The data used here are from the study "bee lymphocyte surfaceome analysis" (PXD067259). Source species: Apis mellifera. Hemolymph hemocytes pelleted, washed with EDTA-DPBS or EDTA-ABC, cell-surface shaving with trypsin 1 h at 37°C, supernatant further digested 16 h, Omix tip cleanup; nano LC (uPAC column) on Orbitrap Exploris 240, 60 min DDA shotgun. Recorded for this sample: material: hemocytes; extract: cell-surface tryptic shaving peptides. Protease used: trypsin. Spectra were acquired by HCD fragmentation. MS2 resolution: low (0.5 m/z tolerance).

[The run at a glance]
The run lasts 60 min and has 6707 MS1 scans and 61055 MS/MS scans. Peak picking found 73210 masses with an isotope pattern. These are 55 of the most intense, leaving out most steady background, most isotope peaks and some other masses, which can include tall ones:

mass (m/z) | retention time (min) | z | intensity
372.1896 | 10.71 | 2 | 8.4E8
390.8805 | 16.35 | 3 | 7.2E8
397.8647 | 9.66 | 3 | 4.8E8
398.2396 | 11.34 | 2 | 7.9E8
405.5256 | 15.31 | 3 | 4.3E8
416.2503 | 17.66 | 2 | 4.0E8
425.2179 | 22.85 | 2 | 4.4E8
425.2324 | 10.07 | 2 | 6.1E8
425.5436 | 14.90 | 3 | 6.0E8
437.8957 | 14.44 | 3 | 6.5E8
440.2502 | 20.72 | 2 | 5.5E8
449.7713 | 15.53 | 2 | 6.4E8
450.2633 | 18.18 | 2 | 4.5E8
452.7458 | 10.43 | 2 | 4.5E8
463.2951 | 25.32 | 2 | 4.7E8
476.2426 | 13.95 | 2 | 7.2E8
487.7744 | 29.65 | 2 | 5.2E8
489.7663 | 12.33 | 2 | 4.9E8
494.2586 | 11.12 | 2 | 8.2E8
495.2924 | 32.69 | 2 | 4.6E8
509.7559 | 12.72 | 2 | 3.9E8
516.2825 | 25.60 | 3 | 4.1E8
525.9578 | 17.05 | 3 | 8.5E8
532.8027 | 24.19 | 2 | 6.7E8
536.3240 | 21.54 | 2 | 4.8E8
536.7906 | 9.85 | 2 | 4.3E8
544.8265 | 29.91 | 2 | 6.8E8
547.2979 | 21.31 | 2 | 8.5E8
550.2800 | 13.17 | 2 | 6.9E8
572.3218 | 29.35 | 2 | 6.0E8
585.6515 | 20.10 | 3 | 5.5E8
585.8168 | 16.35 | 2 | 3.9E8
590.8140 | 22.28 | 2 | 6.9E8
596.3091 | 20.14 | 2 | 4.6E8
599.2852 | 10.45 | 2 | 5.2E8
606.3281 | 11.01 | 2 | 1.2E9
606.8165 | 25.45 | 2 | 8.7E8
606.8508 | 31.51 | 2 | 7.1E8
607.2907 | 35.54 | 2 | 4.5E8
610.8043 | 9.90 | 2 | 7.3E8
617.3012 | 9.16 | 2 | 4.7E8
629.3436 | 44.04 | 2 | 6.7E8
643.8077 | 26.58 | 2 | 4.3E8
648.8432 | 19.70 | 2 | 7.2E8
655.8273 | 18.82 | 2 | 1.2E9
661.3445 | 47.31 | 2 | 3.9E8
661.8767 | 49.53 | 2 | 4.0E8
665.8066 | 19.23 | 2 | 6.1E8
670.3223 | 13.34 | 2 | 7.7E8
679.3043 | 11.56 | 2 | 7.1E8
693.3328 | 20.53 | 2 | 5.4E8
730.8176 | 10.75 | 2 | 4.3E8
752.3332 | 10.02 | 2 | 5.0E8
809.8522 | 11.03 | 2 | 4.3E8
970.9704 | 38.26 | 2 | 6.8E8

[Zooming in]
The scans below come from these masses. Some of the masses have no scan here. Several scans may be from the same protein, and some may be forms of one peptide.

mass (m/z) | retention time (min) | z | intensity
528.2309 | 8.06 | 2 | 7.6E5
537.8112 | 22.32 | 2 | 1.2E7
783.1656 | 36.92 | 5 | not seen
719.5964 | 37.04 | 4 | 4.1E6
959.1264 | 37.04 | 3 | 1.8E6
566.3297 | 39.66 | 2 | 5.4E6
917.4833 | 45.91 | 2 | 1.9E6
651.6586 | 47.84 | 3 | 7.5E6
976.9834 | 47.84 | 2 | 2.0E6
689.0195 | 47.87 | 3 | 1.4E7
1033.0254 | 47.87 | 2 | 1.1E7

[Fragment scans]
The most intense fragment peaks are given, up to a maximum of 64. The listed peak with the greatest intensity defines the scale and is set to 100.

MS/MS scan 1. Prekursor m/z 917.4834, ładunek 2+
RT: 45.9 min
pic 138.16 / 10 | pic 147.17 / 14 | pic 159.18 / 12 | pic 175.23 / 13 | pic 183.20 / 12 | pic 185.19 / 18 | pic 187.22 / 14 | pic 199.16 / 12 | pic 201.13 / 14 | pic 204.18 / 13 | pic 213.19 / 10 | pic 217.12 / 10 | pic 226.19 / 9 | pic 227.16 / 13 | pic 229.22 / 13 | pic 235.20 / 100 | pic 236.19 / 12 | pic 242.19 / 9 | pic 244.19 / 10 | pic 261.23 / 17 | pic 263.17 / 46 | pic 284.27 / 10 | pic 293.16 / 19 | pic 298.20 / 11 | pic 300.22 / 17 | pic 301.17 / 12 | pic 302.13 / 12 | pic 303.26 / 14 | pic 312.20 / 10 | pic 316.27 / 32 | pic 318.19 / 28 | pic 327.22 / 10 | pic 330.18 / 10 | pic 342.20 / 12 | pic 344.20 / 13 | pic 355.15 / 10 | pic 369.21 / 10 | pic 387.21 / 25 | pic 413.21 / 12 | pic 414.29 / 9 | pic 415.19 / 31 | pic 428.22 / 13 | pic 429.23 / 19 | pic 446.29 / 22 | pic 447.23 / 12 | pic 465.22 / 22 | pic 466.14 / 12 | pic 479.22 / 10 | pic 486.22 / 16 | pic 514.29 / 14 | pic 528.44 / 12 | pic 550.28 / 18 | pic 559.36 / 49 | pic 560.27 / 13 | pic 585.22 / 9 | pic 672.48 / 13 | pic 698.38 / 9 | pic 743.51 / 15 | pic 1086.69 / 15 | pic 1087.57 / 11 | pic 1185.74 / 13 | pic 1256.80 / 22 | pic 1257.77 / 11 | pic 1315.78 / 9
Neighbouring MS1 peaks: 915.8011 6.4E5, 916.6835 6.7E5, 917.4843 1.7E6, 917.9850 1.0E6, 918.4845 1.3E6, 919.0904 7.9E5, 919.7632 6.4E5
Candidate sequences:
1. YVSDIAVDDIAILQGNK	0.99
Interpreted peaks:
pic 138.16 / 10 = n/a | pic 147.17 / 14 = y1 | pic 159.18 / 12 = n/a | pic 175.23 / 13 = n/a | pic 183.20 / 12 = n/a | pic 185.19 / 18 = n/a | pic 187.22 / 14 = n/a | pic 199.16 / 12 = n/a | pic 201.13 / 14 = n/a | pic 204.18 / 13 = n/a | pic 213.19 / 10 = n/a | pic 217.12 / 10 = n/a | pic 226.19 / 9 = n/a | pic 227.16 / 13 = n/a | pic 229.22 / 13 = n/a | pic 235.20 / 100 = a2 | pic 236.19 / 12 = n/a | pic 242.19 / 9 = n/a | pic 244.19 / 10 = y2-NH3 | pic 261.23 / 17 = y2 | pic 263.17 / 46 = b2 | pic 284.27 / 10 = n/a | pic 293.16 / 19 = n/a | pic 298.20 / 11 = n/a | pic 300.22 / 17 = y3-H2O | pic 301.17 / 12 = n/a | pic 302.13 / 12 = n/a | pic 303.26 / 14 = n/a | pic 312.20 / 10 = n/a | pic 316.27 / 32 = n/a | pic 318.19 / 28 = y3 | pic 327.22 / 10 = n/a | pic 330.18 / 10 = n/a | pic 342.20 / 12 = n/a | pic 344.20 / 13 = n/a | pic 355.15 / 10 = n/a | pic 369.21 / 10 = n/a | pic 387.21 / 25 = n/a | pic 413.21 / 12 = n/a | pic 414.29 / 9 = n/a | pic 415.19 / 31 = n/a | pic 428.22 / 13 = n/a | pic 429.23 / 19 = y4-NH3 | pic 446.29 / 22 = y4 | pic 447.23 / 12 = n/a | pic 465.22 / 22 = b4 | pic 466.14 / 12 = n/a | pic 479.22 / 10 = n/a | pic 486.22 / 16 = n/a | pic 514.29 / 14 = n/a | pic 528.44 / 12 = n/a | pic 550.28 / 18 = a5 | pic 559.36 / 49 = y5 | pic 560.27 / 13 = n/a | pic 585.22 / 9 = n/a | pic 672.48 / 13 = y6 | pic 698.38 / 9 = n/a | pic 743.51 / 15 = y7 | pic 1086.69 / 15 = y10 | pic 1087.57 / 11 = y10 13C | pic 1185.74 / 13 = y11 | pic 1256.80 / 22 = y12 | pic 1257.77 / 11 = y12 13C | pic 1315.78 / 9 = n/a

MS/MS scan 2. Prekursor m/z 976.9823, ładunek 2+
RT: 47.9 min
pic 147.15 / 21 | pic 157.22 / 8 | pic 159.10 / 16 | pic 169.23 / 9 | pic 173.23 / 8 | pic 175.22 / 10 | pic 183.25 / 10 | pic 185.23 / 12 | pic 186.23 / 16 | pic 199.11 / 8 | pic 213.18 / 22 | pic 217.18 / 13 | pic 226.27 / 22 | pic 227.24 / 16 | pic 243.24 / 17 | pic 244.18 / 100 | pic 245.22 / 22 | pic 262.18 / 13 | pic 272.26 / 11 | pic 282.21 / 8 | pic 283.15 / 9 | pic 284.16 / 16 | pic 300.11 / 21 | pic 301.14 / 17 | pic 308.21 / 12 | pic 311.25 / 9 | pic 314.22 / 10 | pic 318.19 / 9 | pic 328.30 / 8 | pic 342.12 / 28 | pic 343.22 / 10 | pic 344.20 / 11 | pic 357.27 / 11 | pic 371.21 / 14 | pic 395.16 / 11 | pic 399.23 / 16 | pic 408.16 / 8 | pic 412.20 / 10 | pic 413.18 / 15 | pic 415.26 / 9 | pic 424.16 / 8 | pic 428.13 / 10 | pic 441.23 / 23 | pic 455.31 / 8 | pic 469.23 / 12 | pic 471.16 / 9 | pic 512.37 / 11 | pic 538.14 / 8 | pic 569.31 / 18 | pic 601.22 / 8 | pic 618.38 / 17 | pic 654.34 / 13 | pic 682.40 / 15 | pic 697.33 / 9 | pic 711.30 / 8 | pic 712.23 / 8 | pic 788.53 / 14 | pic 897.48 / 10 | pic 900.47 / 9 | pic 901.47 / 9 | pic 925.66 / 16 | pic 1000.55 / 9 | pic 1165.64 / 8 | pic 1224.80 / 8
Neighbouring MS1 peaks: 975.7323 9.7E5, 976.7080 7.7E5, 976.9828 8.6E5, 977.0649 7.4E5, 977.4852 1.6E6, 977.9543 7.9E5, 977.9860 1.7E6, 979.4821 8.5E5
Candidate sequences:
1. EGDQGNQWLHGIFNLPK	0.99
Interpreted peaks:
pic 147.15 / 21 = y1 | pic 157.22 / 8 = n/a | pic 159.10 / 16 = n/a | pic 169.23 / 9 = n/a | pic 173.23 / 8 = n/a | pic 175.22 / 10 = n/a | pic 183.25 / 10 = n/a | pic 185.23 / 12 = n/a | pic 186.23 / 16 = n/a | pic 199.11 / 8 = n/a | pic 213.18 / 22 = n/a | pic 217.18 / 13 = n/a | pic 226.27 / 22 = y2-H2O | pic 227.24 / 16 = n/a | pic 243.24 / 17 = n/a | pic 244.18 / 100 = y2 | pic 245.22 / 22 = n/a | pic 262.18 / 13 = n/a | pic 272.26 / 11 = n/a | pic 282.21 / 8 = n/a | pic 283.15 / 9 = n/a | pic 284.16 / 16 = b3-H2O | pic 300.11 / 21 = n/a | pic 301.14 / 17 = n/a | pic 308.21 / 12 = n/a | pic 311.25 / 9 = n/a | pic 314.22 / 10 = n/a | pic 318.19 / 9 = n/a | pic 328.30 / 8 = n/a | pic 342.12 / 28 = n/a | pic 343.22 / 10 = n/a | pic 344.20 / 11 = n/a | pic 357.27 / 11 = y3 | pic 371.21 / 14 = n/a | pic 395.16 / 11 = n/a | pic 399.23 / 16 = n/a | pic 408.16 / 8 = n/a | pic 412.20 / 10 = b4-H2O | pic 413.18 / 15 = b4-NH3 | pic 415.26 / 9 = n/a | pic 424.16 / 8 = n/a | pic 428.13 / 10 = n/a | pic 441.23 / 23 = n/a | pic 455.31 / 8 = n/a | pic 469.23 / 12 = b5-H2O | pic 471.16 / 9 = n/a | pic 512.37 / 11 = n/a | pic 538.14 / 8 = n/a | pic 569.31 / 18 = n/a | pic 601.22 / 8 = b6 | pic 618.38 / 17 = y5 | pic 654.34 / 13 = n/a | pic 682.40 / 15 = n/a | pic 697.33 / 9 = n/a | pic 711.30 / 8 = b7-H2O | pic 712.23 / 8 = n/a | pic 788.53 / 14 = y7 | pic 897.48 / 10 = n/a | pic 900.47 / 9 = n/a | pic 901.47 / 9 = n/a | pic 925.66 / 16 = y8 | pic 1000.55 / 9 = n/a | pic 1165.64 / 8 = b10 | pic 1224.80 / 8 = y10

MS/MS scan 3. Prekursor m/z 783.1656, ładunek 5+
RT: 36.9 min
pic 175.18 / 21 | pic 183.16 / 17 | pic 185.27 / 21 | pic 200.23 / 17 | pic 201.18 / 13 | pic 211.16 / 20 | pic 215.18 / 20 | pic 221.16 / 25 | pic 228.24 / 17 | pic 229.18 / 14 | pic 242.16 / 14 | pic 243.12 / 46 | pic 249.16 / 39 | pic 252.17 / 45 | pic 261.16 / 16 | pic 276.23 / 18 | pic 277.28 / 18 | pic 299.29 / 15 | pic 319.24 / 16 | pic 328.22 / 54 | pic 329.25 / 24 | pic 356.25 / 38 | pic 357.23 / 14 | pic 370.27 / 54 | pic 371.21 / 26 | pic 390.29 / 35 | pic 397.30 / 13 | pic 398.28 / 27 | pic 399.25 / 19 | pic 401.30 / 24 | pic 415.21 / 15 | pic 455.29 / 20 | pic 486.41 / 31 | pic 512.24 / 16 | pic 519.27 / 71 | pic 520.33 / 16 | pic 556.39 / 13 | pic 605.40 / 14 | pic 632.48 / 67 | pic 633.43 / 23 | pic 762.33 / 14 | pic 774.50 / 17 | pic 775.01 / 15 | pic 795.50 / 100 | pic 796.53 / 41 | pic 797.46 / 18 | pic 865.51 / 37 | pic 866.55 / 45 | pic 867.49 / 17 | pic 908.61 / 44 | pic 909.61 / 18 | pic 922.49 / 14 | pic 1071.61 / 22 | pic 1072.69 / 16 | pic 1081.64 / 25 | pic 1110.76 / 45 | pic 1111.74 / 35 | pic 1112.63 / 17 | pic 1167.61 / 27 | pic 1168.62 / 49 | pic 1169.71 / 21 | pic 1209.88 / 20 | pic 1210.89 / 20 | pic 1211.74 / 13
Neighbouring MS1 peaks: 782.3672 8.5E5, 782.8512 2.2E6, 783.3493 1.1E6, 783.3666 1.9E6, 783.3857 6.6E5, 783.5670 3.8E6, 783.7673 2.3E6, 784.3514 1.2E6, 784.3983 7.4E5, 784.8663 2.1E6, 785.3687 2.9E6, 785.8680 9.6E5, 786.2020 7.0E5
Candidate sequences:
1. HNFETPSSHIGTGPTHDHTLGPGNEGYYLYIEASGR	0.90
Interpreted peaks:
pic 175.18 / 21 = y1 | pic 183.16 / 17 = n/a | pic 185.27 / 21 = n/a | pic 200.23 / 17 = b3++ | pic 201.18 / 13 = n/a | pic 211.16 / 20 = n/a | pic 215.18 / 20 = y2-NH3 | pic 221.16 / 25 = n/a | pic 228.24 / 17 = n/a | pic 229.18 / 14 = n/a | pic 242.16 / 14 = n/a | pic 243.12 / 46 = n/a | pic 249.16 / 39 = n/a | pic 252.17 / 45 = b2 | pic 261.16 / 16 = n/a | pic 276.23 / 18 = n/a | pic 277.28 / 18 = n/a | pic 299.29 / 15 = n/a | pic 319.24 / 16 = y3 | pic 328.22 / 54 = n/a | pic 329.25 / 24 = n/a | pic 356.25 / 38 = n/a | pic 357.23 / 14 = n/a | pic 370.27 / 54 = n/a | pic 371.21 / 26 = n/a | pic 390.29 / 35 = y4 | pic 397.30 / 13 = n/a | pic 398.28 / 27 = y7++ or b7-H2O++ | pic 399.25 / 19 = n/a | pic 401.30 / 24 = n/a | pic 415.21 / 15 = n/a | pic 455.29 / 20 = n/a | pic 486.41 / 31 = n/a | pic 512.24 / 16 = n/a | pic 519.27 / 71 = y5 | pic 520.33 / 16 = y5 13C | pic 556.39 / 13 = n/a | pic 605.40 / 14 = n/a | pic 632.48 / 67 = y6 | pic 633.43 / 23 = y6 13C | pic 762.33 / 14 = n/a | pic 774.50 / 17 = n/a | pic 775.01 / 15 = n/a | pic 795.50 / 100 = y7 | pic 796.53 / 41 = y7 13C | pic 797.46 / 18 = n/a | pic 865.51 / 37 = n/a | pic 866.55 / 45 = n/a | pic 867.49 / 17 = n/a | pic 908.61 / 44 = y8 | pic 909.61 / 18 = y8 13C | pic 922.49 / 14 = n/a | pic 1071.61 / 22 = y9 | pic 1072.69 / 16 = y9 13C | pic 1081.64 / 25 = n/a | pic 1110.76 / 45 = n/a | pic 1111.74 / 35 = n/a | pic 1112.63 / 17 = n/a | pic 1167.61 / 27 = n/a | pic 1168.62 / 49 = n/a | pic 1169.71 / 21 = n/a | pic 1209.88 / 20 = n/a | pic 1210.89 / 20 = n/a | pic 1211.74 / 13 = n/a

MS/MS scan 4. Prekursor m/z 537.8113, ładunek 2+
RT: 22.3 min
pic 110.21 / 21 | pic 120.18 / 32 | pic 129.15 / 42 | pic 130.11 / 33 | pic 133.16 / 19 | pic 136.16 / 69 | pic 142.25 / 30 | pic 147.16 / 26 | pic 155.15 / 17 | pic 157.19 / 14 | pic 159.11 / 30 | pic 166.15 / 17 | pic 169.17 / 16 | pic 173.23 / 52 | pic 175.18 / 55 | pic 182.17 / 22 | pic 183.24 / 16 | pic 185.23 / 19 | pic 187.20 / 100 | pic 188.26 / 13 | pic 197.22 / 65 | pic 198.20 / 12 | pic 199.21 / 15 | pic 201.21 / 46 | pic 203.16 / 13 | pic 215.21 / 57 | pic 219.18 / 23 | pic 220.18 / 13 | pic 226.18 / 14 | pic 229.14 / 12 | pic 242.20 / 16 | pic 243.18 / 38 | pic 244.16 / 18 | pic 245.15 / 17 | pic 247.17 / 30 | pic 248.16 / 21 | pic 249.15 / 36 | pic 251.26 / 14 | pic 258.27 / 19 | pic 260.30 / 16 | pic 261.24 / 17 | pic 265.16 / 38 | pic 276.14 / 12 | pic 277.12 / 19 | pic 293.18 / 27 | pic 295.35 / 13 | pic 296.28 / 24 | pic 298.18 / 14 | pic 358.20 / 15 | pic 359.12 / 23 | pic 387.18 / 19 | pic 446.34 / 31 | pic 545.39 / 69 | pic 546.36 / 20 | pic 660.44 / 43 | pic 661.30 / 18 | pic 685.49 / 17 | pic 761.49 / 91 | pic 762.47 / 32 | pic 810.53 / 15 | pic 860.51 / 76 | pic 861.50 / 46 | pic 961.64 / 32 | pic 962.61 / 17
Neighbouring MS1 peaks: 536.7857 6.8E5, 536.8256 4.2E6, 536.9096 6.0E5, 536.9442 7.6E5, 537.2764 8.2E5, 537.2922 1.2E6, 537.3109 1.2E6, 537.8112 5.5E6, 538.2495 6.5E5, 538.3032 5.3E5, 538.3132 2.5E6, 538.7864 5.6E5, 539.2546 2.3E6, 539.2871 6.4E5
Candidate sequences:
1. ITVTDVATVR	0.99
Interpreted peaks:
pic 110.21 / 21 = n/a | pic 120.18 / 32 = n/a | pic 129.15 / 42 = n/a | pic 130.11 / 33 = n/a | pic 133.16 / 19 = n/a | pic 136.16 / 69 = n/a | pic 142.25 / 30 = n/a | pic 147.16 / 26 = n/a | pic 155.15 / 17 = n/a | pic 157.19 / 14 = y1-H2O | pic 159.11 / 30 = n/a | pic 166.15 / 17 = n/a | pic 169.17 / 16 = n/a | pic 173.23 / 52 = n/a | pic 175.18 / 55 = y1 | pic 182.17 / 22 = n/a | pic 183.24 / 16 = n/a | pic 185.23 / 19 = n/a | pic 187.20 / 100 = a2 | pic 188.26 / 13 = n/a | pic 197.22 / 65 = b2-H2O | pic 198.20 / 12 = n/a | pic 199.21 / 15 = n/a | pic 201.21 / 46 = n/a | pic 203.16 / 13 = n/a | pic 215.21 / 57 = b2 | pic 219.18 / 23 = n/a | pic 220.18 / 13 = n/a | pic 226.18 / 14 = n/a | pic 229.14 / 12 = n/a | pic 242.20 / 16 = n/a | pic 243.18 / 38 = n/a | pic 244.16 / 18 = n/a | pic 245.15 / 17 = n/a | pic 247.17 / 30 = n/a | pic 248.16 / 21 = n/a | pic 249.15 / 36 = n/a | pic 251.26 / 14 = n/a | pic 258.27 / 19 = n/a | pic 260.30 / 16 = n/a | pic 261.24 / 17 = n/a | pic 265.16 / 38 = n/a | pic 276.14 / 12 = n/a | pic 277.12 / 19 = n/a | pic 293.18 / 27 = n/a | pic 295.35 / 13 = n/a | pic 296.28 / 24 = b3-H2O | pic 298.18 / 14 = n/a | pic 358.20 / 15 = n/a | pic 359.12 / 23 = n/a | pic 387.18 / 19 = n/a | pic 446.34 / 31 = y4 | pic 545.39 / 69 = y5 | pic 546.36 / 20 = y5 13C | pic 660.44 / 43 = y6 | pic 661.30 / 18 = y6 13C | pic 685.49 / 17 = n/a | pic 761.49 / 91 = y7 | pic 762.47 / 32 = y7 13C | pic 810.53 / 15 = n/a | pic 860.51 / 76 = y8 | pic 861.50 / 46 = y8 13C | pic 961.64 / 32 = y9 | pic 962.61 / 17 = y9 13C

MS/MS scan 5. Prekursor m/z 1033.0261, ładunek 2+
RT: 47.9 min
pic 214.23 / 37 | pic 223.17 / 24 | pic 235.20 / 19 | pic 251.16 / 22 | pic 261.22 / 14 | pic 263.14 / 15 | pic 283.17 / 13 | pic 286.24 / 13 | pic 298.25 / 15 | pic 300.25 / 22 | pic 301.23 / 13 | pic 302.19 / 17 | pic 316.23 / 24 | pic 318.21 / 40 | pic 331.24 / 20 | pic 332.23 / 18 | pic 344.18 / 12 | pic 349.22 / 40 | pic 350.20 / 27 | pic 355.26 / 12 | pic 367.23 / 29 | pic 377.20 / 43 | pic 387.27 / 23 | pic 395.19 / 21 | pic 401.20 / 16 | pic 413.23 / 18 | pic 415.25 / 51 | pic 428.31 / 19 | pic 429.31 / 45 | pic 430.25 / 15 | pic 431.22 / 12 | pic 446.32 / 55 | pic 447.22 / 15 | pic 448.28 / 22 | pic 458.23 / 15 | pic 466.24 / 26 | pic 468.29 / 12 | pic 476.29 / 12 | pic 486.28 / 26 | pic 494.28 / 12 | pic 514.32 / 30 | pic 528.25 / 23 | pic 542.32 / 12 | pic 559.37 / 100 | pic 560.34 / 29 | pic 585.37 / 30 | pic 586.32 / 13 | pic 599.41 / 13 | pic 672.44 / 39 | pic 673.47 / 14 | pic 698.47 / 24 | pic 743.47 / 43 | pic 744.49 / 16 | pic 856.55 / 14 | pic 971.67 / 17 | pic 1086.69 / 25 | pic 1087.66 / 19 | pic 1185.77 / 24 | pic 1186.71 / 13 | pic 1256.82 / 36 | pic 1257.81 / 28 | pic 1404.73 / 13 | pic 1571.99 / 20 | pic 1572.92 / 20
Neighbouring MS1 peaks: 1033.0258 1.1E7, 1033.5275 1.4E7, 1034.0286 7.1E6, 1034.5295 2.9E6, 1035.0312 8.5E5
Compared with scan 1, this peptide measures about 231.09 Da heavier. The peaks in common include scan 1's y3, y4, y5, y6, y7, y10, y11 and y12. Shifted by that mass: that scan's b2 to 494.28 (b5 here).
Candidate sequences:
1. GSSYVSDIAVDDIAILQGNK	0.99
Interpreted peaks:
pic 214.23 / 37 = b3-H2O | pic 223.17 / 24 = n/a | pic 235.20 / 19 = n/a | pic 251.16 / 22 = n/a | pic 261.22 / 14 = y2 | pic 263.14 / 15 = n/a | pic 283.17 / 13 = n/a | pic 286.24 / 13 = n/a | pic 298.25 / 15 = n/a | pic 300.25 / 22 = y3-H2O | pic 301.23 / 13 = n/a | pic 302.19 / 17 = n/a | pic 316.23 / 24 = n/a | pic 318.21 / 40 = y3 | pic 331.24 / 20 = n/a | pic 332.23 / 18 = n/a | pic 344.18 / 12 = n/a | pic 349.22 / 40 = n/a | pic 350.20 / 27 = n/a | pic 355.26 / 12 = n/a | pic 367.23 / 29 = a4 | pic 377.20 / 43 = b4-H2O | pic 387.27 / 23 = n/a | pic 395.19 / 21 = b4 | pic 401.20 / 16 = n/a | pic 413.23 / 18 = n/a | pic 415.25 / 51 = n/a | pic 428.31 / 19 = y4-H2O | pic 429.31 / 45 = y4-NH3 | pic 430.25 / 15 = y4-NH3 13C | pic 431.22 / 12 = n/a | pic 446.32 / 55 = y4 | pic 447.22 / 15 = y4 13C | pic 448.28 / 22 = n/a | pic 458.23 / 15 = n/a | pic 466.24 / 26 = a5 | pic 468.29 / 12 = n/a | pic 476.29 / 12 = b5-H2O | pic 486.28 / 26 = n/a | pic 494.28 / 12 = b5 | pic 514.32 / 30 = n/a | pic 528.25 / 23 = n/a | pic 542.32 / 12 = y5-NH3 | pic 559.37 / 100 = y5 | pic 560.34 / 29 = y5 13C | pic 585.37 / 30 = n/a | pic 586.32 / 13 = n/a | pic 599.41 / 13 = n/a | pic 672.44 / 39 = y6 | pic 673.47 / 14 = y6 13C | pic 698.47 / 24 = n/a | pic 743.47 / 43 = y7 | pic 744.49 / 16 = y7 13C | pic 856.55 / 14 = y8 | pic 971.67 / 17 = y9 | pic 1086.69 / 25 = y10 | pic 1087.66 / 19 = y10 13C | pic 1185.77 / 24 = y11 | pic 1186.71 / 13 = y11 13C | pic 1256.82 / 36 = y12 | pic 1257.81 / 28 = y12 13C | pic 1404.73 / 13 = n/a | pic 1571.99 / 20 = y15 | pic 1572.92 / 20 = y15 13C

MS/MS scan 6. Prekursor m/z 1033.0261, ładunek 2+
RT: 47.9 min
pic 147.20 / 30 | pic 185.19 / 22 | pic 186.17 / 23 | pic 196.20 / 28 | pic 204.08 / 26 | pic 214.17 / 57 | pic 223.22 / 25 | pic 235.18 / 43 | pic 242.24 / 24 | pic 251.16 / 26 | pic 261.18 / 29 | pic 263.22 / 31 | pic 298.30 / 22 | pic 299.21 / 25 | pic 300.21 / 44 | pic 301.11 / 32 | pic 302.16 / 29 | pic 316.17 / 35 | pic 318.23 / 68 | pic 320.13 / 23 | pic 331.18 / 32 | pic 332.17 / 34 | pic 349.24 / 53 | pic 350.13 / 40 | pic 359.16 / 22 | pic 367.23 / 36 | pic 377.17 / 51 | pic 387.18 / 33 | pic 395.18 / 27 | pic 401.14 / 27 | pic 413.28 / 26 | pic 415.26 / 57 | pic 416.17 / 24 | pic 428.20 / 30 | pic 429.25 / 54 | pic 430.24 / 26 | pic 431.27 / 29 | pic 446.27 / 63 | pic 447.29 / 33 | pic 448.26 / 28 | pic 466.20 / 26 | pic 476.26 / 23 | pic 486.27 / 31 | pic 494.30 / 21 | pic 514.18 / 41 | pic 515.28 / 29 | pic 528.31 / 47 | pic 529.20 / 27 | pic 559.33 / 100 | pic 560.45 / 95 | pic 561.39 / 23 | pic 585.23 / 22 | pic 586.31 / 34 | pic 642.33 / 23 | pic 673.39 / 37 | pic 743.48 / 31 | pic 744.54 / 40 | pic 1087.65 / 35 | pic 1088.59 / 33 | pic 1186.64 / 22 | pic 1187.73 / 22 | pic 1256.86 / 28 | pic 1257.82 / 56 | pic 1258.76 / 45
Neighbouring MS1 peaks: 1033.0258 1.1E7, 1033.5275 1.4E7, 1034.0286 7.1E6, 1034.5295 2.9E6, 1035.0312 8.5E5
Same precursor as scan 5 and at about the same time. Recurring here: scan 5's b4, b5, y2, y3, y4, y5, y7 and y12.
Candidate sequences:
1. GSSYVSDIAVDDIAILQGNK	0.90
Interpreted peaks:
pic 147.20 / 30 = y1 | pic 185.19 / 22 = n/a | pic 186.17 / 23 = n/a | pic 196.20 / 28 = n/a | pic 204.08 / 26 = a3 | pic 214.17 / 57 = b3-H2O | pic 223.22 / 25 = n/a | pic 235.18 / 43 = n/a | pic 242.24 / 24 = n/a | pic 251.16 / 26 = n/a | pic 261.18 / 29 = y2 | pic 263.22 / 31 = n/a | pic 298.30 / 22 = n/a | pic 299.21 / 25 = n/a | pic 300.21 / 44 = y3-H2O | pic 301.11 / 32 = n/a | pic 302.16 / 29 = n/a | pic 316.17 / 35 = n/a | pic 318.23 / 68 = y3 | pic 320.13 / 23 = n/a | pic 331.18 / 32 = n/a | pic 332.17 / 34 = n/a | pic 349.24 / 53 = n/a | pic 350.13 / 40 = n/a | pic 359.16 / 22 = n/a | pic 367.23 / 36 = n/a | pic 377.17 / 51 = b4-H2O | pic 387.18 / 33 = n/a | pic 395.18 / 27 = b4 | pic 401.14 / 27 = n/a | pic 413.28 / 26 = n/a | pic 415.26 / 57 = n/a | pic 416.17 / 24 = n/a | pic 428.20 / 30 = y4-H2O | pic 429.25 / 54 = n/a | pic 430.24 / 26 = n/a | pic 431.27 / 29 = n/a | pic 446.27 / 63 = y4 | pic 447.29 / 33 = n/a | pic 448.26 / 28 = n/a | pic 466.20 / 26 = a5 | pic 476.26 / 23 = b5-H2O | pic 486.27 / 31 = n/a | pic 494.30 / 21 = b5 | pic 514.18 / 41 = n/a | pic 515.28 / 29 = n/a | pic 528.31 / 47 = n/a | pic 529.20 / 27 = n/a | pic 559.33 / 100 = y5 | pic 560.45 / 95 = n/a | pic 561.39 / 23 = n/a | pic 585.23 / 22 = n/a | pic 586.31 / 34 = n/a | pic 642.33 / 23 = n/a | pic 673.39 / 37 = n/a | pic 743.48 / 31 = y7 | pic 744.54 / 40 = n/a | pic 1087.65 / 35 = n/a | pic 1088.59 / 33 = n/a | pic 1186.64 / 22 = n/a | pic 1187.73 / 22 = n/a | pic 1256.86 / 28 = y12 | pic 1257.82 / 56 = n/a | pic 1258.76 / 45 = n/a

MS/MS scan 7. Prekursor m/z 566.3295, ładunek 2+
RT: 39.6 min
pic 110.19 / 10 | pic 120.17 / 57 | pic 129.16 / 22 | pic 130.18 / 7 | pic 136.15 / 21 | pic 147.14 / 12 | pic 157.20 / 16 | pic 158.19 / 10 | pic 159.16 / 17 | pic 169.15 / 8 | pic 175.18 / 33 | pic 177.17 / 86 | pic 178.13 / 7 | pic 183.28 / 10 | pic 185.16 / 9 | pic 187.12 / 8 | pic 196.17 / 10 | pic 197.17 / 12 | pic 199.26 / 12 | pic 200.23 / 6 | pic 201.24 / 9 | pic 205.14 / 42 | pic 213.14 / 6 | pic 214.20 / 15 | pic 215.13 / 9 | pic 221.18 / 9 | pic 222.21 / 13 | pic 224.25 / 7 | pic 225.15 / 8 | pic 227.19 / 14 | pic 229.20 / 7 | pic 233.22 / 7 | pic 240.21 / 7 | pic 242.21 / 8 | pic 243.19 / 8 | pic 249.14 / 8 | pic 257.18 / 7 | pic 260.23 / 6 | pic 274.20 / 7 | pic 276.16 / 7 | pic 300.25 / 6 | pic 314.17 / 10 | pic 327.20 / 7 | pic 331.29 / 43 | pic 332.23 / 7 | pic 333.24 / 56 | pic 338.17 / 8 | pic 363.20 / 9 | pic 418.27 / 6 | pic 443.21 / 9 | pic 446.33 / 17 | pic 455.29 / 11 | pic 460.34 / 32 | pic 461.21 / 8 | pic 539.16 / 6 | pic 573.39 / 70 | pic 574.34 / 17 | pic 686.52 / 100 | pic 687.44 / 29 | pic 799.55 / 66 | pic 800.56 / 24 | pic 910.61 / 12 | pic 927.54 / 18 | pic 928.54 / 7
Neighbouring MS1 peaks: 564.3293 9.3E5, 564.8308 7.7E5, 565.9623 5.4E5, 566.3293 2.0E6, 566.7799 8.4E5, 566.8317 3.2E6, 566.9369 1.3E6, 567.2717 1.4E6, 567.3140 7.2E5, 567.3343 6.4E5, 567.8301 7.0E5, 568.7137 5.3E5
Candidate sequences:
1. GFQIIIEGVR	0.99
Interpreted peaks:
pic 110.19 / 10 = n/a | pic 120.17 / 57 = imm(F) | pic 129.16 / 22 = n/a | pic 130.18 / 7 = n/a | pic 136.15 / 21 = n/a | pic 147.14 / 12 = n/a | pic 157.20 / 16 = y1-H2O | pic 158.19 / 10 = n/a | pic 159.16 / 17 = n/a | pic 169.15 / 8 = n/a | pic 175.18 / 33 = y1 | pic 177.17 / 86 = a2 | pic 178.13 / 7 = n/a | pic 183.28 / 10 = n/a | pic 185.16 / 9 = n/a | pic 187.12 / 8 = b2-H2O | pic 196.17 / 10 = n/a | pic 197.17 / 12 = n/a | pic 199.26 / 12 = n/a | pic 200.23 / 6 = n/a | pic 201.24 / 9 = n/a | pic 205.14 / 42 = b2 | pic 213.14 / 6 = n/a | pic 214.20 / 15 = n/a | pic 215.13 / 9 = n/a | pic 221.18 / 9 = n/a | pic 222.21 / 13 = n/a | pic 224.25 / 7 = n/a | pic 225.15 / 8 = n/a | pic 227.19 / 14 = n/a | pic 229.20 / 7 = n/a | pic 233.22 / 7 = n/a | pic 240.21 / 7 = n/a | pic 242.21 / 8 = n/a | pic 243.19 / 8 = n/a | pic 249.14 / 8 = n/a | pic 257.18 / 7 = y2-NH3 | pic 260.23 / 6 = n/a | pic 274.20 / 7 = y2 | pic 276.16 / 7 = n/a | pic 300.25 / 6 = n/a | pic 314.17 / 10 = y3-NH3 | pic 327.20 / 7 = n/a | pic 331.29 / 43 = y3 | pic 332.23 / 7 = n/a | pic 333.24 / 56 = b3 | pic 338.17 / 8 = n/a | pic 363.20 / 9 = n/a | pic 418.27 / 6 = a4 | pic 443.21 / 9 = y4-NH3 | pic 446.33 / 17 = b4 | pic 455.29 / 11 = n/a | pic 460.34 / 32 = y4 | pic 461.21 / 8 = y4 13C | pic 539.16 / 6 = n/a | pic 573.39 / 70 = y5 | pic 574.34 / 17 = y5 13C | pic 686.52 / 100 = y6 | pic 687.44 / 29 = y6 13C | pic 799.55 / 66 = y7 | pic 800.56 / 24 = y7 13C | pic 910.61 / 12 = y8-NH3 | pic 927.54 / 18 = y8 | pic 928.54 / 7 = y8 13C

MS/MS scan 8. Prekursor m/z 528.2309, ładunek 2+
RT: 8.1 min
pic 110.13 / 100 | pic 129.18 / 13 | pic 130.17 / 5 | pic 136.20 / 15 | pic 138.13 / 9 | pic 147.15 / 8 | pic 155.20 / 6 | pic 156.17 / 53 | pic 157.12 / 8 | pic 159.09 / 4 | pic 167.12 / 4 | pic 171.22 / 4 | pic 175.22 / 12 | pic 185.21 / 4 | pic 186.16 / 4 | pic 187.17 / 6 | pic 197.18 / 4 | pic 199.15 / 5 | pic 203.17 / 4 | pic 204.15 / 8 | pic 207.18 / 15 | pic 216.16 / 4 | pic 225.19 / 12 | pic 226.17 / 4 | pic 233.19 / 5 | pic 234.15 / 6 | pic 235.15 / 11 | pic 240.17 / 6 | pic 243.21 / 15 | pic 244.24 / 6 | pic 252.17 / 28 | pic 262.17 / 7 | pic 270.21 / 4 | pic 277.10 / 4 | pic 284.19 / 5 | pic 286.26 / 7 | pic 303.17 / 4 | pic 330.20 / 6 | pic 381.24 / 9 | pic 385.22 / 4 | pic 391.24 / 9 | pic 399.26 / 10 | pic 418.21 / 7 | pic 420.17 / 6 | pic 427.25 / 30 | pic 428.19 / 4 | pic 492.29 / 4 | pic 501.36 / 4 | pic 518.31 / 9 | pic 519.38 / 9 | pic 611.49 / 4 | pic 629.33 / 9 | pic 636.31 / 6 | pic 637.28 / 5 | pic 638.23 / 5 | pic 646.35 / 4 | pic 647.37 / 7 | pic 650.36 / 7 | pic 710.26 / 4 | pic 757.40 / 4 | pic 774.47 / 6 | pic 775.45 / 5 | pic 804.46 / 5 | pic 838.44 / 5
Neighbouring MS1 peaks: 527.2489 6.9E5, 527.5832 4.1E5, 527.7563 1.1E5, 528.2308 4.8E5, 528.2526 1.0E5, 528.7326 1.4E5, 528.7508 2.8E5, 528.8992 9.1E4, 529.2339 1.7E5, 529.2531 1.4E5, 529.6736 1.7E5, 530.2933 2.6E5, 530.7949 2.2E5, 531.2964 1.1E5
Candidate sequences:
1. HNFETPSSH	0.99
Interpreted peaks:
pic 110.13 / 100 = n/a | pic 129.18 / 13 = n/a | pic 130.17 / 5 = n/a | pic 136.20 / 15 = n/a | pic 138.13 / 9 = y1-H2O | pic 147.15 / 8 = n/a | pic 155.20 / 6 = n/a | pic 156.17 / 53 = y1 | pic 157.12 / 8 = n/a | pic 159.09 / 4 = n/a | pic 167.12 / 4 = n/a | pic 171.22 / 4 = n/a | pic 175.22 / 12 = n/a | pic 185.21 / 4 = n/a | pic 186.16 / 4 = n/a | pic 187.17 / 6 = n/a | pic 197.18 / 4 = n/a | pic 199.15 / 5 = n/a | pic 203.17 / 4 = n/a | pic 204.15 / 8 = n/a | pic 207.18 / 15 = n/a | pic 216.16 / 4 = n/a | pic 225.19 / 12 = y2-H2O | pic 226.17 / 4 = n/a | pic 233.19 / 5 = n/a | pic 234.15 / 6 = b2-H2O | pic 235.15 / 11 = b2-NH3 | pic 240.17 / 6 = n/a | pic 243.21 / 15 = y2 | pic 244.24 / 6 = n/a | pic 252.17 / 28 = b2 | pic 262.17 / 7 = n/a | pic 270.21 / 4 = n/a | pic 277.10 / 4 = n/a | pic 284.19 / 5 = n/a | pic 286.26 / 7 = n/a | pic 303.17 / 4 = n/a | pic 330.20 / 6 = y3 | pic 381.24 / 9 = b3-H2O | pic 385.22 / 4 = n/a | pic 391.24 / 9 = n/a | pic 399.26 / 10 = b3 | pic 418.21 / 7 = n/a | pic 420.17 / 6 = n/a | pic 427.25 / 30 = y4 | pic 428.19 / 4 = y4 13C | pic 492.29 / 4 = n/a | pic 501.36 / 4 = n/a | pic 518.31 / 9 = n/a | pic 519.38 / 9 = n/a | pic 611.49 / 4 = n/a | pic 629.33 / 9 = b5 | pic 636.31 / 6 = n/a | pic 637.28 / 5 = n/a | pic 638.23 / 5 = n/a | pic 646.35 / 4 = n/a | pic 647.37 / 7 = n/a | pic 650.36 / 7 = n/a | pic 710.26 / 4 = n/a | pic 757.40 / 4 = n/a | pic 774.47 / 6 = n/a | pic 775.45 / 5 = n/a | pic 804.46 / 5 = y7 | pic 838.44 / 5 = n/a

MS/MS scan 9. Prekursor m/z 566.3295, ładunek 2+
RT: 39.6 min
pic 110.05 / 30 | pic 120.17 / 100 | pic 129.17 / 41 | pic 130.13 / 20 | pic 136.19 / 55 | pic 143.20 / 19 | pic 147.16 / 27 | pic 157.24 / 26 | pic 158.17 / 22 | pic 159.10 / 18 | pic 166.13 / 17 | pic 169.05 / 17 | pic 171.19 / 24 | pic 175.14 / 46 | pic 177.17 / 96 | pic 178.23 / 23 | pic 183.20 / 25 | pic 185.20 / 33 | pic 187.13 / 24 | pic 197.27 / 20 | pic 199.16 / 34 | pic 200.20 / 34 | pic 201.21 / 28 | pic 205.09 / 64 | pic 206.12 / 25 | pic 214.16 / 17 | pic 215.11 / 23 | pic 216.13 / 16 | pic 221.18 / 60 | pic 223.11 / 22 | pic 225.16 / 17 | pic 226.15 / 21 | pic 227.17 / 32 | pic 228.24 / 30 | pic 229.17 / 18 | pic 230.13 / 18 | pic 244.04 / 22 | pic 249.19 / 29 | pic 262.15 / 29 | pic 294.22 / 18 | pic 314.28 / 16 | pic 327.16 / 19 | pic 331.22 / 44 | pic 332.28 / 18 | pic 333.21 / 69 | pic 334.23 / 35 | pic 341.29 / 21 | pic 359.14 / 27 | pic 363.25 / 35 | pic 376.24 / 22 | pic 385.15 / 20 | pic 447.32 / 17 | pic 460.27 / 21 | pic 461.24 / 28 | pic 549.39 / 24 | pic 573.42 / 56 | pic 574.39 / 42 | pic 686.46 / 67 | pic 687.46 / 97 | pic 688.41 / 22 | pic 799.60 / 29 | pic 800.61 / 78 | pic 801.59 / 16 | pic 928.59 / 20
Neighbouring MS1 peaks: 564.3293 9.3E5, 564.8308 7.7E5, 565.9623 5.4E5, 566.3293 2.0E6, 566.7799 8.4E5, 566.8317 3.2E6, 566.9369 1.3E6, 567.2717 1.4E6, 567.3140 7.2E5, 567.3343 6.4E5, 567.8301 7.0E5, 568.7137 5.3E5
Same precursor as scan 7 and at about the same time. Shared peaks include that scan's b2, b3, y1, y3, y4, y5, y6 and y7.
Candidate sequences:
1. GFQIIIEGVR	0.99
Interpreted peaks:
pic 110.05 / 30 = n/a | pic 120.17 / 100 = imm(F) | pic 129.17 / 41 = n/a | pic 130.13 / 20 = n/a | pic 136.19 / 55 = n/a | pic 143.20 / 19 = n/a | pic 147.16 / 27 = n/a | pic 157.24 / 26 = n/a | pic 158.17 / 22 = n/a | pic 159.10 / 18 = n/a | pic 166.13 / 17 = n/a | pic 169.05 / 17 = n/a | pic 171.19 / 24 = n/a | pic 175.14 / 46 = y1 | pic 177.17 / 96 = a2 | pic 178.23 / 23 = n/a | pic 183.20 / 25 = n/a | pic 185.20 / 33 = n/a | pic 187.13 / 24 = b2-H2O | pic 197.27 / 20 = n/a | pic 199.16 / 34 = n/a | pic 200.20 / 34 = n/a | pic 201.21 / 28 = n/a | pic 205.09 / 64 = b2 | pic 206.12 / 25 = n/a | pic 214.16 / 17 = n/a | pic 215.11 / 23 = n/a | pic 216.13 / 16 = n/a | pic 221.18 / 60 = n/a | pic 223.11 / 22 = n/a | pic 225.16 / 17 = n/a | pic 226.15 / 21 = n/a | pic 227.17 / 32 = n/a | pic 228.24 / 30 = n/a | pic 229.17 / 18 = n/a | pic 230.13 / 18 = n/a | pic 244.04 / 22 = n/a | pic 249.19 / 29 = n/a | pic 262.15 / 29 = n/a | pic 294.22 / 18 = n/a | pic 314.28 / 16 = n/a | pic 327.16 / 19 = n/a | pic 331.22 / 44 = y3 | pic 332.28 / 18 = n/a | pic 333.21 / 69 = b3 | pic 334.23 / 35 = n/a | pic 341.29 / 21 = n/a | pic 359.14 / 27 = n/a | pic 363.25 / 35 = n/a | pic 376.24 / 22 = n/a | pic 385.15 / 20 = n/a | pic 447.32 / 17 = n/a | pic 460.27 / 21 = y4 | pic 461.24 / 28 = n/a | pic 549.39 / 24 = n/a | pic 573.42 / 56 = y5 | pic 574.39 / 42 = n/a | pic 686.46 / 67 = y6 | pic 687.46 / 97 = n/a | pic 688.41 / 22 = n/a | pic 799.60 / 29 = y7 | pic 800.61 / 78 = n/a | pic 801.59 / 16 = n/a | pic 928.59 / 20 = n/a

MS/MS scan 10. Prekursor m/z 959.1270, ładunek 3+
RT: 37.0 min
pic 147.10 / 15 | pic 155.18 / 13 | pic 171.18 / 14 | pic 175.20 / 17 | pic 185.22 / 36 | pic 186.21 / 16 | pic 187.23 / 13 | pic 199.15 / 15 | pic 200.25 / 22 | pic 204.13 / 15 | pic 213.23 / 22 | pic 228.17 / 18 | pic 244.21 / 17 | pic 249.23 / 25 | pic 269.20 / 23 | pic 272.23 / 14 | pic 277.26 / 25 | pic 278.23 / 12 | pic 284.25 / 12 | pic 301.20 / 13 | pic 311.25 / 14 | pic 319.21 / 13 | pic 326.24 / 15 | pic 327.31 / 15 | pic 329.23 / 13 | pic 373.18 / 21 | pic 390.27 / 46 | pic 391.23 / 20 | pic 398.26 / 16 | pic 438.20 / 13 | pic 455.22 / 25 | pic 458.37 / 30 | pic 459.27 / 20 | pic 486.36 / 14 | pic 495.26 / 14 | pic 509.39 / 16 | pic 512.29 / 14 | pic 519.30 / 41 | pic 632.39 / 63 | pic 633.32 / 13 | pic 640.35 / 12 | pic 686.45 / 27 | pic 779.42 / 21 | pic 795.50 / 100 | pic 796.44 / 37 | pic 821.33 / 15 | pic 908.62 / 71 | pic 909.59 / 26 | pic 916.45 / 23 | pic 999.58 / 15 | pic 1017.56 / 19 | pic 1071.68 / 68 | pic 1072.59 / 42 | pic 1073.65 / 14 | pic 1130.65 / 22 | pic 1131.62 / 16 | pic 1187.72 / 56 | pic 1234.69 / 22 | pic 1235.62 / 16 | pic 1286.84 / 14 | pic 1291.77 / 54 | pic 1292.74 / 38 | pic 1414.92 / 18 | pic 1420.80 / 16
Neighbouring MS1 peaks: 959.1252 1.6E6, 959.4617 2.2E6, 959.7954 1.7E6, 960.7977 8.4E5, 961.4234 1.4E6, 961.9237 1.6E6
Compared with scan 3, this peptide measures about 1036.43 Da lighter. The peaks in common include scan 3's y1, y3, y4, y5, y6, y7, y8 and y9.
Candidate sequences:
1. IGTGPTHDHTLGPGNEGYYLYIEASGR	0.99
Interpreted peaks:
pic 147.10 / 15 = n/a | pic 155.18 / 13 = n/a | pic 171.18 / 14 = b2 | pic 175.20 / 17 = y1 | pic 185.22 / 36 = n/a | pic 186.21 / 16 = n/a | pic 187.23 / 13 = n/a | pic 199.15 / 15 = n/a | pic 200.25 / 22 = n/a | pic 204.13 / 15 = n/a | pic 213.23 / 22 = n/a | pic 228.17 / 18 = n/a | pic 244.21 / 17 = a3 | pic 249.23 / 25 = n/a | pic 269.20 / 23 = n/a | pic 272.23 / 14 = b3 | pic 277.26 / 25 = n/a | pic 278.23 / 12 = n/a | pic 284.25 / 12 = n/a | pic 301.20 / 13 = y3-H2O or a4 | pic 311.25 / 14 = b4-H2O | pic 319.21 / 13 = y3 | pic 326.24 / 15 = n/a | pic 327.31 / 15 = n/a | pic 329.23 / 13 = b4 | pic 373.18 / 21 = n/a | pic 390.27 / 46 = y4 | pic 391.23 / 20 = n/a | pic 398.26 / 16 = y7++ or a5 | pic 438.20 / 13 = n/a | pic 455.22 / 25 = n/a | pic 458.37 / 30 = n/a | pic 459.27 / 20 = n/a | pic 486.36 / 14 = n/a | pic 495.26 / 14 = n/a | pic 509.39 / 16 = b6-H2O or b10++ | pic 512.29 / 14 = n/a | pic 519.30 / 41 = y5 | pic 632.39 / 63 = y6 | pic 633.32 / 13 = y6 13C | pic 640.35 / 12 = n/a | pic 686.45 / 27 = n/a | pic 779.42 / 21 = b8 | pic 795.50 / 100 = y7 | pic 796.44 / 37 = n/a | pic 821.33 / 15 = b17++ | pic 908.62 / 71 = y8 | pic 909.59 / 26 = y8 13C | pic 916.45 / 23 = b9 | pic 999.58 / 15 = b10-H2O | pic 1017.56 / 19 = b10 | pic 1071.68 / 68 = y9 | pic 1072.59 / 42 = y9 13C | pic 1073.65 / 14 = n/a | pic 1130.65 / 22 = b11 | pic 1131.62 / 16 = b11 13C | pic 1187.72 / 56 = b12 | pic 1234.69 / 22 = y10 | pic 1235.62 / 16 = y10 13C | pic 1286.84 / 14 = n/a | pic 1291.77 / 54 = y11 | pic 1292.74 / 38 = y11 13C | pic 1414.92 / 18 = n/a | pic 1420.80 / 16 = y12

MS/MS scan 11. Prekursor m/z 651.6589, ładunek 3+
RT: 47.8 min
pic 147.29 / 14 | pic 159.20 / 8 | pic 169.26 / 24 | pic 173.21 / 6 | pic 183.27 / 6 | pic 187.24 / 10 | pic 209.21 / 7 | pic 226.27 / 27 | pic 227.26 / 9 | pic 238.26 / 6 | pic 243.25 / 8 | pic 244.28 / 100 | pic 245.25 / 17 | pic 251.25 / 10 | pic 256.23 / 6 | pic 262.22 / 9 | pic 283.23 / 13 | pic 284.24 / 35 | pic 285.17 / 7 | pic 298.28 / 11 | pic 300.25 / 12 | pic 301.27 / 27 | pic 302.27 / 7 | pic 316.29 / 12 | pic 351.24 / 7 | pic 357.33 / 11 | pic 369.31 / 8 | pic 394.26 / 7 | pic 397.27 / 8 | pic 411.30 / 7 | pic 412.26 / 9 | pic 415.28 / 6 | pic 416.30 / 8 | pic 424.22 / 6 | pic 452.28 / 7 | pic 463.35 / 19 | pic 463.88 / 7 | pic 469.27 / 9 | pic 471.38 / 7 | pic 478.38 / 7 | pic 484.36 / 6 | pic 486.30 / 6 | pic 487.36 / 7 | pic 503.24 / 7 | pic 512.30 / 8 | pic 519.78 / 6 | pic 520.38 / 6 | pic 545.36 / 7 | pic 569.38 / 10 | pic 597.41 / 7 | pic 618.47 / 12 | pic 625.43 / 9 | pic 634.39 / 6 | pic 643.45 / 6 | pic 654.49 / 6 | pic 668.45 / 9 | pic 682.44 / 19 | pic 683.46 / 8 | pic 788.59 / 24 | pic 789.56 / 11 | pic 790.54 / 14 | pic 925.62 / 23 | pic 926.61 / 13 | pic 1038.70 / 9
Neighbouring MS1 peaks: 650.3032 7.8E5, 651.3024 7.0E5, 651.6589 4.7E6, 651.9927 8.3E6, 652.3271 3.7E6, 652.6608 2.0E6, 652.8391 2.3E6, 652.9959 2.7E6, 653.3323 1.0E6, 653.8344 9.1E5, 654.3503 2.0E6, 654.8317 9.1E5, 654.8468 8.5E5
Same neutral mass as scan 2, in a different charge state and at about the same time. Shared peaks include scan 2's y1, y2, y3, y5, y7 and y8.
Candidate sequences:
1. EGDQGNQWLHGIFNLPK	0.99
Interpreted peaks:
pic 147.29 / 14 = y1 | pic 159.20 / 8 = imm(W) | pic 169.26 / 24 = b2-H2O | pic 173.21 / 6 = n/a | pic 183.27 / 6 = n/a | pic 187.24 / 10 = b2 | pic 209.21 / 7 = n/a | pic 226.27 / 27 = y2-H2O | pic 227.26 / 9 = n/a | pic 238.26 / 6 = n/a | pic 243.25 / 8 = n/a | pic 244.28 / 100 = y2 | pic 245.25 / 17 = n/a | pic 251.25 / 10 = n/a | pic 256.23 / 6 = n/a | pic 262.22 / 9 = n/a | pic 283.23 / 13 = n/a | pic 284.24 / 35 = b3-H2O | pic 285.17 / 7 = n/a | pic 298.28 / 11 = n/a | pic 300.25 / 12 = n/a | pic 301.27 / 27 = n/a | pic 302.27 / 7 = n/a | pic 316.29 / 12 = n/a | pic 351.24 / 7 = n/a | pic 357.33 / 11 = y3 | pic 369.31 / 8 = n/a | pic 394.26 / 7 = n/a | pic 397.27 / 8 = n/a | pic 411.30 / 7 = n/a | pic 412.26 / 9 = b4-H2O | pic 415.28 / 6 = n/a | pic 416.30 / 8 = n/a | pic 424.22 / 6 = n/a | pic 452.28 / 7 = n/a | pic 463.35 / 19 = y8++ | pic 463.88 / 7 = n/a | pic 469.27 / 9 = b5-H2O | pic 471.38 / 7 = y4 | pic 478.38 / 7 = n/a | pic 484.36 / 6 = n/a | pic 486.30 / 6 = n/a | pic 487.36 / 7 = b5 | pic 503.24 / 7 = n/a | pic 512.30 / 8 = n/a | pic 519.78 / 6 = n/a | pic 520.38 / 6 = n/a | pic 545.36 / 7 = n/a | pic 569.38 / 10 = n/a | pic 597.41 / 7 = n/a | pic 618.47 / 12 = y5 | pic 625.43 / 9 = n/a | pic 634.39 / 6 = n/a | pic 643.45 / 6 = n/a | pic 654.49 / 6 = n/a | pic 668.45 / 9 = b12++ | pic 682.44 / 19 = n/a | pic 683.46 / 8 = n/a | pic 788.59 / 24 = y7 | pic 789.56 / 11 = y7 13C | pic 790.54 / 14 = n/a | pic 925.62 / 23 = y8 | pic 926.61 / 13 = y8 13C | pic 1038.70 / 9 = y9

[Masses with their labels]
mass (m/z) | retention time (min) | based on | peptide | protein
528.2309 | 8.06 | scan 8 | HNFETPSSH | Uncharacterized protein LOC411253 isoform X1 (A0A7M7M4P5)
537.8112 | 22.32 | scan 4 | ITVTDVATVR | Uncharacterized protein LOC411253 isoform X1 (A0A7M7M4P5)
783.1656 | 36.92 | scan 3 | HNFETPSSHIGTGPTHDHTLGPGNEGYYLYIEASGR | Uncharacterized protein LOC411253 isoform X1 (A0A7M7M4P5)
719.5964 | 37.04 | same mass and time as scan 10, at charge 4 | IGTGPTHDHTLGPGNEGYYLYIEASGR | Uncharacterized protein LOC411253 isoform X1 (A0A7M7M4P5)
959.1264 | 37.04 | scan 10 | IGTGPTHDHTLGPGNEGYYLYIEASGR | Uncharacterized protein LOC411253 isoform X1 (A0A7M7M4P5)
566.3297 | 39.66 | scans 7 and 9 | GFQIIIEGVR | Uncharacterized protein LOC411253 isoform X1 (A0A7M7M4P5)
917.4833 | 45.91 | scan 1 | YVSDIAVDDIAILQGNK | Uncharacterized protein LOC411253 isoform X1 (A0A7M7M4P5)
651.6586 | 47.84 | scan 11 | EGDQGNQWLHGIFNLPK | Uncharacterized protein LOC411253 isoform X1 (A0A7M7M4P5)
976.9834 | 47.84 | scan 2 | EGDQGNQWLHGIFNLPK | Uncharacterized protein LOC411253 isoform X1 (A0A7M7M4P5)
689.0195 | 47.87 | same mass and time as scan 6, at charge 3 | GSSYVSDIAVDDIAILQGNK | Uncharacterized protein LOC411253 isoform X1 (A0A7M7M4P5)
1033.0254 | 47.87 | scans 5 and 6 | GSSYVSDIAVDDIAILQGNK | Uncharacterized protein LOC411253 isoform X1 (A0A7M7M4P5)

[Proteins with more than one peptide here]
- Scans 1, 2, 3, 4, 5, 6, 7, 8, 9, 10 and 11: 8 peptides of Uncharacterized protein LOC411253 isoform X1 (LOC411253, A0A7M7M4P5). These scans cover residues 169-204, 259-275, 279-308 and 413-422 of its 626 residues.